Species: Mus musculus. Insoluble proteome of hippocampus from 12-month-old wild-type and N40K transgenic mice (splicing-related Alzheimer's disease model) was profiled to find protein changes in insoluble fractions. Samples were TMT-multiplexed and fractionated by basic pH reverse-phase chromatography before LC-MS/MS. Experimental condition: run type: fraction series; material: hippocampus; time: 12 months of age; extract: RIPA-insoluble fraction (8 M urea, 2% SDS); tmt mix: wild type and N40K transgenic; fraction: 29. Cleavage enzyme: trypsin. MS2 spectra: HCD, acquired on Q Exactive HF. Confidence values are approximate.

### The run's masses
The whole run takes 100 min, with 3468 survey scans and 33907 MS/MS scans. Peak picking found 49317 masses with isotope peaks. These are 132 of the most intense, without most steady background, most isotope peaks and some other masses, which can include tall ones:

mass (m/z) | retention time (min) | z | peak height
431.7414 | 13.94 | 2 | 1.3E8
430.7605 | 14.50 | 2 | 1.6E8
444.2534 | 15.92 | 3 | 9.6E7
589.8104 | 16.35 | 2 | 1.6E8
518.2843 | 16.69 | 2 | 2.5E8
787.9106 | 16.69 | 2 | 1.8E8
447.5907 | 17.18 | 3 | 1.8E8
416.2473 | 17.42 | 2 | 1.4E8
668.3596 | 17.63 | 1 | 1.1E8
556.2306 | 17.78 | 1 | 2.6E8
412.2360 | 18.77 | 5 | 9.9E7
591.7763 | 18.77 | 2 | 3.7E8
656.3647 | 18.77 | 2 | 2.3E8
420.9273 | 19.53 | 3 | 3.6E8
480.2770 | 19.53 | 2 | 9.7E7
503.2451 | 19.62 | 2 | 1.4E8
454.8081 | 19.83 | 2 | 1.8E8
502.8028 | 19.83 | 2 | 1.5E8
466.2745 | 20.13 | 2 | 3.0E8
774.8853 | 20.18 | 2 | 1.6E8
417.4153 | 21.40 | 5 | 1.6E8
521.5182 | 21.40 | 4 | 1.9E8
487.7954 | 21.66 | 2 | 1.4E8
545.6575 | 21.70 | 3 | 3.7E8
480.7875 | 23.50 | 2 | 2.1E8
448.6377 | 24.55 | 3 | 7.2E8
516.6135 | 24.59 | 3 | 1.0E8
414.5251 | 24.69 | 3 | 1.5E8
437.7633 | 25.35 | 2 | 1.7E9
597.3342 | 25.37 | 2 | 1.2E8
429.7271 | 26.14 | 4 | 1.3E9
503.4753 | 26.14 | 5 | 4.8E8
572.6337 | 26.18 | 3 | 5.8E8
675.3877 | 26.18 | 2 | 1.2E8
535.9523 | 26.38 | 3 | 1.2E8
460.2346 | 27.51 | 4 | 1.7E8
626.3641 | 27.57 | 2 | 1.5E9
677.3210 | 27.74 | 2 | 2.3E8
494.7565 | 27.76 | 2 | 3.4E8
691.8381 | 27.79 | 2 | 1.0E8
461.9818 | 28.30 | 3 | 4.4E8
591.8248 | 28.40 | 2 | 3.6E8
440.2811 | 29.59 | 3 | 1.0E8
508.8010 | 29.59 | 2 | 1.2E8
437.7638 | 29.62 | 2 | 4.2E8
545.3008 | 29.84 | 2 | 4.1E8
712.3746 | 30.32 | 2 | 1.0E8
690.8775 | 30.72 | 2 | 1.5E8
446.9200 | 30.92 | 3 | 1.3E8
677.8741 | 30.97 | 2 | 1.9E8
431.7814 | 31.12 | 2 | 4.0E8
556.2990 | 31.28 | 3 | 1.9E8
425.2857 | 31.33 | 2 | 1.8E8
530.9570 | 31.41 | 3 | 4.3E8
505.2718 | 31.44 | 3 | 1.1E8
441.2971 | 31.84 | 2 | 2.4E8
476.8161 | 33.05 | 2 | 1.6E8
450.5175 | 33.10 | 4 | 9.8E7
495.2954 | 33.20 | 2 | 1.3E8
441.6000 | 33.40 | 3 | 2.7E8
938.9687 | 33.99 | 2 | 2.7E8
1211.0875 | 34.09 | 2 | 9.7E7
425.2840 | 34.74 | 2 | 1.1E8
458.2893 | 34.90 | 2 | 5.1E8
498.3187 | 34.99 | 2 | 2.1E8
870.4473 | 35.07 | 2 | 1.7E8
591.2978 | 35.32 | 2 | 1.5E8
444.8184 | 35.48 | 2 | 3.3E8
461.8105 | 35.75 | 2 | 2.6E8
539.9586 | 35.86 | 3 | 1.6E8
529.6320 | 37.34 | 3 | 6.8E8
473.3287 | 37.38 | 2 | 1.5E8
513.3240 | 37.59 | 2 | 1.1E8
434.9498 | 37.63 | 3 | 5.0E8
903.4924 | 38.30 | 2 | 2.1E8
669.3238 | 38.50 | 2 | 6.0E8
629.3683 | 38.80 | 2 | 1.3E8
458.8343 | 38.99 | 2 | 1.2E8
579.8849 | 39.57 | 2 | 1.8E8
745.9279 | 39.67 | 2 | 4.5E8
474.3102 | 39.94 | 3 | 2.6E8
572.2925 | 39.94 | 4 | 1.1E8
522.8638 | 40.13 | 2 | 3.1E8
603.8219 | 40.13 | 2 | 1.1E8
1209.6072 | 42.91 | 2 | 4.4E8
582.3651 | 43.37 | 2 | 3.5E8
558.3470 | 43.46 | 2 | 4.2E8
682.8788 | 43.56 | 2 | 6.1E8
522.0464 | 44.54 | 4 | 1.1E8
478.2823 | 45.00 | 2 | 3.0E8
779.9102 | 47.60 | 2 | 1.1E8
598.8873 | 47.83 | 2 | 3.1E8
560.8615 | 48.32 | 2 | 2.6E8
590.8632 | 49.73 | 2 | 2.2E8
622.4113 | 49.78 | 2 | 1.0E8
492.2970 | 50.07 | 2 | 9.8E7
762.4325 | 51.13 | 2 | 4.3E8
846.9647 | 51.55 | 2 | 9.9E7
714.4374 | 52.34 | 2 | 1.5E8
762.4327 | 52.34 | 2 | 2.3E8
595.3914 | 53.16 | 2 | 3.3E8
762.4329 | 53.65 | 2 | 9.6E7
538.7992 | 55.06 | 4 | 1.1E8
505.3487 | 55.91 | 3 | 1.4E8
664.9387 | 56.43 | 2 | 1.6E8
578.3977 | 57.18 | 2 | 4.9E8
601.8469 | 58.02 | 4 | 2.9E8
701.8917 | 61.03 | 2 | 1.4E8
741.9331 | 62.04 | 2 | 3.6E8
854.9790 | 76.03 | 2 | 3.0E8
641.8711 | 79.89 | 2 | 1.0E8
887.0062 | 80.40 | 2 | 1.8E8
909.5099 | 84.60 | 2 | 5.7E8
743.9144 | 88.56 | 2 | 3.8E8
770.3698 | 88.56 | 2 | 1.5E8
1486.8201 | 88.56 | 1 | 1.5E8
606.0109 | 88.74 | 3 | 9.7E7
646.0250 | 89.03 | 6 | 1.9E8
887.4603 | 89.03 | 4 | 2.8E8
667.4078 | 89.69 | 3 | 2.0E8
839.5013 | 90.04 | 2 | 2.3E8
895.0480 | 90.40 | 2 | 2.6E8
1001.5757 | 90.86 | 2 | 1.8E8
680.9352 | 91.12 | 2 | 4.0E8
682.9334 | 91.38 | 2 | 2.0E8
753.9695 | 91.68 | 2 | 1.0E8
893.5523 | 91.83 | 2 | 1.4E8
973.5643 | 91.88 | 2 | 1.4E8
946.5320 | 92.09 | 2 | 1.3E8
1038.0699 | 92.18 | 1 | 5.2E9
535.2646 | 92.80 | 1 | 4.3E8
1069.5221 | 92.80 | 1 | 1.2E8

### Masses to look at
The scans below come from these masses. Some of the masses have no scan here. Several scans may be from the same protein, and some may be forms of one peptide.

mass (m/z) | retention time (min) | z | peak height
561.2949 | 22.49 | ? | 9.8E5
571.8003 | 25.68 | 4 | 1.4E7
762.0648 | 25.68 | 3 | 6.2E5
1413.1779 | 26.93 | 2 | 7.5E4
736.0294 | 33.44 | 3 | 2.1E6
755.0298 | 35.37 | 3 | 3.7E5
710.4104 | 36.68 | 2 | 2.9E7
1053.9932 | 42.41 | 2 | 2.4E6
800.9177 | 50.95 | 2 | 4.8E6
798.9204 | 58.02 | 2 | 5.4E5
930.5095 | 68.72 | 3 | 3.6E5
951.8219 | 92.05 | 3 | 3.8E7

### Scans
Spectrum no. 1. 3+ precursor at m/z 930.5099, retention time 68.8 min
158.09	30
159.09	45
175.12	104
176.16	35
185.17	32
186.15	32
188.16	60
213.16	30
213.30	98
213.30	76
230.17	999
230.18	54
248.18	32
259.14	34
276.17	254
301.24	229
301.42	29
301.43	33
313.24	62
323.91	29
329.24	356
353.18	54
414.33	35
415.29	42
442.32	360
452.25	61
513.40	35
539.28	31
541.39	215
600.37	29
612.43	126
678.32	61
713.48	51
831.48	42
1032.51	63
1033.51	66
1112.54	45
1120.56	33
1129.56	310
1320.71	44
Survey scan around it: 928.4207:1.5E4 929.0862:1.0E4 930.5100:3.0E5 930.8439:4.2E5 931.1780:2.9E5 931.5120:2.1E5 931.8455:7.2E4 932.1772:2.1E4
Peak annotations:
175.12: y1 +R
276.17: y2 +T
678.32: y5 +SWE
1032.51: y9
1129.56: y10 +P
329.24: b1 +(+229.16)-V
442.32: b2 +L
541.39: b3 +V
612.43: b4 +A
713.48: b5 +T
158.09: y1-NH3
259.14: y2-NH3
1112.54: y10-NH3
301.24: a1
414.33: a2
513.40: a3
185.17: internal LV-CO
213.16: internal LV
353.18: internal PPSA
415.29: internal GK(+229.16)
452.25: internal PPSAV
539.28: internal PPSAVS
600.37: internal ANGK(+229.16)
159.09: Imm-W
230.17: intact tag
1033.51: y9 isotope
Likeliest peptide: (+229.16)-VLVATC(+57.02)TSANGK(+229.16)PPSAVSWETR, fairly high
Source protein: Nectin-1 (Nectin1, Q9JKF6)

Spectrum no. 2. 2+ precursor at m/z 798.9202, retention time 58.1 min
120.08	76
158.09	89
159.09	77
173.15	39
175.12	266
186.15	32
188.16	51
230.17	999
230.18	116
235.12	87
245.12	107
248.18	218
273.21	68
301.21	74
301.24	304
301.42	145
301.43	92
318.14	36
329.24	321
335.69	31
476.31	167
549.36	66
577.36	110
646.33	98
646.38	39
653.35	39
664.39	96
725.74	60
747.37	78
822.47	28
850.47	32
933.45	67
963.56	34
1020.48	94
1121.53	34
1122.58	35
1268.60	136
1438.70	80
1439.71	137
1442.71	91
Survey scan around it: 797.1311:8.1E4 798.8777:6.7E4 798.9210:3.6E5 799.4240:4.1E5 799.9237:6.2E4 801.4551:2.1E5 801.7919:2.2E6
Peak annotations:
175.12: y1 +R
646.33: y8
747.37: y9 +T
933.45: y10 +W
1020.48: y11 +S
1121.53: y12 +T
1268.60: y13 +F
329.24: b1 +(+229.16)-V
476.31: b2 +F
577.36: b3 +T
664.39: b4 +S
850.47: b5 +W
1122.58: b9
158.09: y1-NH3
245.12: y2-NH3
646.38: b4-H2O
301.24: a1
549.36: a3
822.47: a5
120.08: Imm-F
159.09: Imm-W
230.17: intact tag
Likeliest peptide: (+229.16)-VFTSWTGGGAAASR, high
Source protein: Protease 1 (P15636, Achromobacter lyticus), a common contaminant

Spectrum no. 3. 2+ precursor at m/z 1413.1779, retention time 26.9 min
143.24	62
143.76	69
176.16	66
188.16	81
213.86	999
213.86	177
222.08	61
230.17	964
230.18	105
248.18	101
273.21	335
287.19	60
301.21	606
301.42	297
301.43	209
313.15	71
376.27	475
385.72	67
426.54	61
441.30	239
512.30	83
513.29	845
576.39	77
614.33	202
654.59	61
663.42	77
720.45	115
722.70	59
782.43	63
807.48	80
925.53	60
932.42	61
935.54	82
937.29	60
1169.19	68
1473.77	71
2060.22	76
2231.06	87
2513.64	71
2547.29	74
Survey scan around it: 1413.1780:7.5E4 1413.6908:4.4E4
Peak annotations:
376.27: y1 +K(+229.16)
576.39: y3 +TV
663.42: y4 +S
720.45: y5 +G
807.48: y6 +S
935.54: y7 +Q
301.21: b1 +(+229.16)-A
513.29: b3 +PN(+0.98)
614.33: b4 +T
782.43: b6 +PA
273.21: a1
313.15: internal PASG
230.17: intact tag
Likeliest peptide: (+229.16)-APN(+0.98)TPASGANGDGSM(+15.99)SQTQSGSTVK(+229.16), fairly high
Source protein: Protease 1 (P15636, Achromobacter lyticus), a common contaminant

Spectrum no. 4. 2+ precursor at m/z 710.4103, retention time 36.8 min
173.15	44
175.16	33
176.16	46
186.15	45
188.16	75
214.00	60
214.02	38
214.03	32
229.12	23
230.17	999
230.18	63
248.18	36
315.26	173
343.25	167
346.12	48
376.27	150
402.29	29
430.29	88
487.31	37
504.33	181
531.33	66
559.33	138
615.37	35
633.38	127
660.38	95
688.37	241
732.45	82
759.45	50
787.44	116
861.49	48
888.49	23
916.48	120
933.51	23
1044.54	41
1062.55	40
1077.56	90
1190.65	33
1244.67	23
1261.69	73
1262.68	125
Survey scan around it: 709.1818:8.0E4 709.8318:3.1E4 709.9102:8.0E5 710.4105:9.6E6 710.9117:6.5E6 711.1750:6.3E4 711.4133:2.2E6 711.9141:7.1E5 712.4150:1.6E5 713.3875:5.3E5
Peak annotations:
376.27: y1 +K(+229.16)
504.33: y2 +Q
633.38: y3 +E
732.45: y4 +V
861.49: y5 +E
1077.56: y7 +SE
343.25: b1 +(+229.16)-L
430.29: b2 +S
559.33: b3 +E
688.37: b4 +E
787.44: b5 +V
916.48: b6 +E
1044.54: b7 +Q
487.31: y2-NH3
615.37: y3-H2O
315.26: a1
402.29: a2
531.33: a3
660.38: a4
759.45: a5
888.49: a6
229.12: internal EV
346.12: internal SEE
230.17: intact tag
Likeliest peptide: (+229.16)-LSEEVEQK(+229.16), high
Source protein: F-box only protein 41 (Fbxo41, Q6NS60)

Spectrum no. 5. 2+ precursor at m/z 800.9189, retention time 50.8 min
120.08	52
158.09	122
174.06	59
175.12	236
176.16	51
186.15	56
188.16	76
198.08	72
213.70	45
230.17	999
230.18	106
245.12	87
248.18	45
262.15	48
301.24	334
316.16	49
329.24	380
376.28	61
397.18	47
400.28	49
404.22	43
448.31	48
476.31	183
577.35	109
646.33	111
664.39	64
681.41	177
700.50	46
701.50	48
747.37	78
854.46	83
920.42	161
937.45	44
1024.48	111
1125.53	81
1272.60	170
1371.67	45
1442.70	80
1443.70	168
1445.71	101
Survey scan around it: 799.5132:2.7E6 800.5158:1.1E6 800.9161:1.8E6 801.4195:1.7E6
Compared with scan 2, the neutral mass is about 4.00 Da heavier. Recurring here: scan 2's b1, b2, b3, b4, y1, y8 and y9. Shifted by that mass: scan 2's b5 to 854.46, y10 to 937.45, y11 to 1024.48, y12 to 1125.53, y13 to 1272.60.
Peak annotations:
175.12: y1 +R
262.15: y2 +S
404.22: y4 +AA
646.33: y8
747.37: y9 +T
937.45: y10 +W(+3.99)
1024.48: y11 +S
1125.53: y12 +T
1272.60: y13 +F
329.24: b1 +(+229.16)-V
476.31: b2 +F
577.35: b3 +T
664.39: b4 +S
854.46: b5 +W(+3.99)
158.09: y1-NH3
245.12: y2-NH3
316.16: y3-NH3
920.42: y10-NH3
301.24: a1
448.31: a2
120.08: Imm-F
230.17: intact tag
Likeliest peptide: (+229.16)-VFTSW(+3.99)TGGGAAASR, fairly high
Source protein: Protease 1 (P15636, Achromobacter lyticus), a common contaminant

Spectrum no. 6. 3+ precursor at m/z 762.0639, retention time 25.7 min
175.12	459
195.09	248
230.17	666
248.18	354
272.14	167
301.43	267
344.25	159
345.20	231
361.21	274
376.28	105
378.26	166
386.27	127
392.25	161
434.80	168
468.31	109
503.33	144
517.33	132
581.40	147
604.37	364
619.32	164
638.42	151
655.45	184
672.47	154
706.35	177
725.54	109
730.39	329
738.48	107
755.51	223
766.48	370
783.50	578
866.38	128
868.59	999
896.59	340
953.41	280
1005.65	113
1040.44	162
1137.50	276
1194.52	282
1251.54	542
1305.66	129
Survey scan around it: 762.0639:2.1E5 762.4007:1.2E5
Peak annotations:
175.12: y1 +R
619.32: y6
706.35: y7 +S
866.38: y8 +C(+57.02)
953.41: y9 +S
1040.44: y10 +S
1137.50: y11 +P
1194.52: y12 +G
1251.54: y13 +G
386.27: b1 +(+229.16)-R
655.45: b4 +VLG
783.50: b5 +Q
392.25: b5++
896.59: b6 +L
517.33: b7++ +H
272.14: y2-NH3
468.31: b2-NH3
581.40: b3-NH3
638.42: b4-NH3
766.48: b5-NH3
755.51: a5
868.59: a6
195.09: internal HG
230.17: intact tag
Likeliest peptide: (+229.16)-RVLGQLHGGPSSC(+57.02)SATGTNR, high
Source protein: Protease 1 (P15636, Achromobacter lyticus), a common contaminant

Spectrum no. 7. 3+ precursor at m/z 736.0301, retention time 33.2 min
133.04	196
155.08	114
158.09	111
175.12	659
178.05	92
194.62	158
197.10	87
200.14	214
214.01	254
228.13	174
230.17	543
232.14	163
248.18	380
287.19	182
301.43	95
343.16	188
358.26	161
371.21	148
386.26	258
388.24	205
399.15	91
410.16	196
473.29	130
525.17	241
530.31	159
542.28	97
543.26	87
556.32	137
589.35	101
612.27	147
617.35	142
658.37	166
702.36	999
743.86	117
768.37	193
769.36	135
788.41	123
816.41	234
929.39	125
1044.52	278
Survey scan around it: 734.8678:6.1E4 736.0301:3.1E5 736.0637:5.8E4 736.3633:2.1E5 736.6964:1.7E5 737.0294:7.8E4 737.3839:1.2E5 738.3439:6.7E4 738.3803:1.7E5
Peak annotations:
175.12: y1 +R
388.24: y3 +GR
194.62: y3++
743.86: y13++
473.29: b3 +(+229.16)-VSG
158.09: y1-NH3
371.21: y3-NH3
542.28: y5-H2O
543.26: y5-NH3
768.37: y7-H2O
769.36: y7-NH3
929.39: y8-NH3
343.16: internal NID
399.15: internal PEGD
612.27: internal PEGDGR
133.04: Imm-C(cam)
230.17: intact tag
Likeliest peptide: (+229.16)-VSGSC(+57.02)NIDVVC(+57.02)PEGDGRR, low
Source protein: Protease 1 (P15636, Achromobacter lyticus), a common contaminant, if the peptide is right

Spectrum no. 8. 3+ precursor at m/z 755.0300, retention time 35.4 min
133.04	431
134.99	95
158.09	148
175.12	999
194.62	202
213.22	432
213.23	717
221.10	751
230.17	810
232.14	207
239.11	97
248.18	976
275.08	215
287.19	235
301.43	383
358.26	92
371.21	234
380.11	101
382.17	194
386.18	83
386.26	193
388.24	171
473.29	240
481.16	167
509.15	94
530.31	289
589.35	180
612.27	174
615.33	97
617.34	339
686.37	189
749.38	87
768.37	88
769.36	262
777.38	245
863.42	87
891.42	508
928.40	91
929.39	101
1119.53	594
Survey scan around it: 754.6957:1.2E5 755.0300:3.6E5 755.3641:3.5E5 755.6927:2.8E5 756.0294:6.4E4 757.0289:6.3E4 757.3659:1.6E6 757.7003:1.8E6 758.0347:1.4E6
Peak annotations:
175.12: y1 +R
388.24: y3 +GR
194.62: y3++
287.19: b1 +(+229.16)-G
386.26: b2 +V
473.29: b3 +S
530.31: b4 +G
617.34: b5 +S
777.38: b6 +C(+57.02)
891.42: b7 +N
1119.53: b9 +ID
158.09: y1-NH3
371.21: y3-NH3
768.37: y7-H2O
769.36: y7-NH3
928.40: y8-H2O
929.39: y8-NH3
358.26: a2
589.35: a5
749.38: a6
863.42: a7
275.08: internal C(+57.02)N
386.18: internal GDGR
612.27: internal PEGDGR
133.04: Imm-C(cam)
230.17: intact tag
Likeliest peptide: (+229.16)-GVSGSC(+57.02)NIDVVC(+57.02)PEGDGRR, high
Source protein: Protease 1 (P15636, Achromobacter lyticus), a common contaminant

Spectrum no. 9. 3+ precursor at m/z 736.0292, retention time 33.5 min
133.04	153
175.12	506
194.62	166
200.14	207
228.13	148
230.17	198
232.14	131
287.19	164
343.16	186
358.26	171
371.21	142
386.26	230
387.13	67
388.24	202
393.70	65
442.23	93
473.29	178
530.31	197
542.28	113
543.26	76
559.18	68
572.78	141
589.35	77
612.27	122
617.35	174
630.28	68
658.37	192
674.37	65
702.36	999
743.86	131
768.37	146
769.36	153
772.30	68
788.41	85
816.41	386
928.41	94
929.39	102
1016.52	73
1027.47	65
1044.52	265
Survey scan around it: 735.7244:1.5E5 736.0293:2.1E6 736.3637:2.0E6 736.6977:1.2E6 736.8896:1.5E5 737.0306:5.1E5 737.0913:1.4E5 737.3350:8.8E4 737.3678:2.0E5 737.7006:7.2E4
Compared with scan 8, this peptide measures about 57.00 Da lighter. The peaks in common include scan 8's y1, y3 and y3++.
Peak annotations:
175.12: y1 +R
388.24: y3 +GR
194.62: y3++
393.70: y7++
572.78: y10++ +VVC(+57.02)
743.86: y13++ +NID
473.29: b3 +(+229.16)-VSG
371.21: y3-NH3
542.28: y5-H2O
543.26: y5-NH3
768.37: y7-H2O
769.36: y7-NH3
928.41: y8-H2O
929.39: y8-NH3
1027.47: y9-H2O
343.16: internal NID
387.13: internal C(+57.02)PE
442.23: internal NIDV
612.27: internal PEGDGR
133.04: Imm-C(cam)
230.17: intact tag
Likeliest peptide: (+229.16)-VSGSC(+57.02)NIDVVC(+57.02)PEGDGRR, fairly high
Source protein: Protease 1 (P15636, Achromobacter lyticus), a common contaminant

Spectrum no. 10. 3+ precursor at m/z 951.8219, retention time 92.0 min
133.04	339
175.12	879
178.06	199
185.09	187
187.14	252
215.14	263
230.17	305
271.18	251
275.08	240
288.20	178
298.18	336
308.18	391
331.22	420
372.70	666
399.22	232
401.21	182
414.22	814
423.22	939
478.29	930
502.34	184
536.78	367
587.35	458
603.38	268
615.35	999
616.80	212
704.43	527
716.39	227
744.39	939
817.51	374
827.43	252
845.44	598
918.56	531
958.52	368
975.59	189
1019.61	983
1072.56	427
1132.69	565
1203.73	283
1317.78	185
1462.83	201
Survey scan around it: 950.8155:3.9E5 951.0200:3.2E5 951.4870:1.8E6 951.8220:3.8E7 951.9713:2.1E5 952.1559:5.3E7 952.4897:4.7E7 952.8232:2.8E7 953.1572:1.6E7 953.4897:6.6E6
Peak annotations:
175.12: y1 +R
288.20: y2 +L
502.34: y4 +TI
603.38: y5 +T
704.43: y6 +T
817.51: y7 +L
918.56: y8 +T
1019.61: y9 +T
1132.69: y10 +L
1203.73: y11 +A
1317.78: y12 +N
331.22: b1 +(+229.16)-T
478.29: b2 +F
615.35: b3 +H
308.18: b3++
744.39: b4 +E
372.70: b4++
845.44: b5 +T
423.22: b5++
958.52: b6 +L
1072.56: b7 +N
536.78: b7++
616.80: b8++ +C(+57.02)
271.18: y2-NH3
827.43: b5-H2O
414.22: b5-H2O++
587.35: a3
716.39: a4
187.14: internal TL-CO
215.14: internal TL
275.08: internal NC(+57.02)
133.04: Imm-C(cam)
230.17: intact tag
Likeliest peptide: (+229.16)-TFHETLNC(+57.02)C(+57.02)GSNALTTLTTTILR, high
Source protein: CD81 antigen (Cd81, P35762)

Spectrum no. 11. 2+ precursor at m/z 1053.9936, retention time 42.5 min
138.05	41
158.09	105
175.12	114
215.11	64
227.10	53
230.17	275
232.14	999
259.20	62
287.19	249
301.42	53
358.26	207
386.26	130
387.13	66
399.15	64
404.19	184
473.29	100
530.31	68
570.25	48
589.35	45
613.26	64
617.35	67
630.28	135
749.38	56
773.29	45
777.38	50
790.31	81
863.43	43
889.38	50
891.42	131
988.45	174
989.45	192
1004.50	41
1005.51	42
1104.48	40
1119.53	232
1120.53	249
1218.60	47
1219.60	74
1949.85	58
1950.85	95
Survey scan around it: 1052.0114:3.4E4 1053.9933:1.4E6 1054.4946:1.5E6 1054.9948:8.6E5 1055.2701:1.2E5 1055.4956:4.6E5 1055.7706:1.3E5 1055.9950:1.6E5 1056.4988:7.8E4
Against scan 8, this peptide measures about 156.10 Da lighter. Shared peaks include that scan's b2, b3, b4, b5, b6, b7, b9 and y1. Moved by the same mass: that scan's y3 to 232.14 (y2 here).
Peak annotations:
175.12: y1 +R
232.14: y2 +G
404.19: y4 +GD
630.28: y6 +PE
790.31: y7 +C(+57.02)
889.38: y8 +V
988.45: y9 +V
287.19: b1 +(+229.16)-G
386.26: b2 +V
473.29: b3 +S
530.31: b4 +G
617.35: b5 +S
777.38: b6 +C(+57.02)
891.42: b7 +N
1004.50: b8 +I
1119.53: b9 +D
1218.60: b10 +V
158.09: y1-NH3
215.11: y2-NH3
613.26: y6-NH3
773.29: y7-NH3
259.20: a1
358.26: a2
589.35: a5
749.38: a6
863.43: a7
227.10: internal PE
387.13: internal C(+57.02)PE
399.15: internal PEGD
230.17: intact tag
989.45: y9 isotope
1005.51: b8 isotope
1120.53: b9 isotope
Likeliest peptide: (+229.16)-GVSGSC(+57.02)NIDVVC(+57.02)PEGDGR, high
Source protein: Protease 1 (P15636, Achromobacter lyticus), a common contaminant

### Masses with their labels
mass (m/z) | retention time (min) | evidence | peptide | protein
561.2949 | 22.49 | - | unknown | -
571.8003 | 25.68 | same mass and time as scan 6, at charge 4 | (+229.16)-RVLGQLHGGPSSC(+57.02)SATGTNR | Protease 1 (P15636) of Achromobacter lyticus, a contaminant
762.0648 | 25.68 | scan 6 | (+229.16)-RVLGQLHGGPSSC(+57.02)SATGTNR | Protease 1 (P15636) of Achromobacter lyticus, a contaminant
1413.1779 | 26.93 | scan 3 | (+229.16)-APN(+0.98)TPASGANGDGSM(+15.99)SQTQSGSTVK(+229.16) | Protease 1 (P15636) of Achromobacter lyticus, a contaminant
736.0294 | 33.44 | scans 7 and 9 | (+229.16)-VSGSC(+57.02)NIDVVC(+57.02)PEGDGRR | Protease 1 (P15636) of Achromobacter lyticus, a contaminant
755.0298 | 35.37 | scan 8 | (+229.16)-GVSGSC(+57.02)NIDVVC(+57.02)PEGDGRR | Protease 1 (P15636) of Achromobacter lyticus, a contaminant
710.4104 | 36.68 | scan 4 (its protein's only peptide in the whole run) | (+229.16)-LSEEVEQK(+229.16) | Fbxo41 (rests on one peptide)
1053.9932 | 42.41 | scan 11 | (+229.16)-GVSGSC(+57.02)NIDVVC(+57.02)PEGDGR | Protease 1 (P15636) of Achromobacter lyticus, a contaminant
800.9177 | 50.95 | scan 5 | (+229.16)-VFTSW(+3.99)TGGGAAASR | Protease 1 (P15636) of Achromobacter lyticus, a contaminant
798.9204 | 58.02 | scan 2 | (+229.16)-VFTSWTGGGAAASR | Protease 1 (P15636) of Achromobacter lyticus, a contaminant
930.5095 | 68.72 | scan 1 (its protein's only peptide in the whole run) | (+229.16)-VLVATC(+57.02)TSANGK(+229.16)PPSAVSWETR | Nectin1 (rests on one peptide)
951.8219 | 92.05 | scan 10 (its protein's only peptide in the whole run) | (+229.16)-TFHETLNC(+57.02)C(+57.02)GSNALTTLTTTILR | Cd81 (rests on one peptide)

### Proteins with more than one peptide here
- Scans 2, 3, 5, 6, 8, 9 and 11: 6 peptides of Protease 1 (P15636, Achromobacter lyticus), a common contaminant. These scans cover residues 206-224, 287-311, 409-428 and 435-448 of its 653 residues. Scan 7 may belong here too.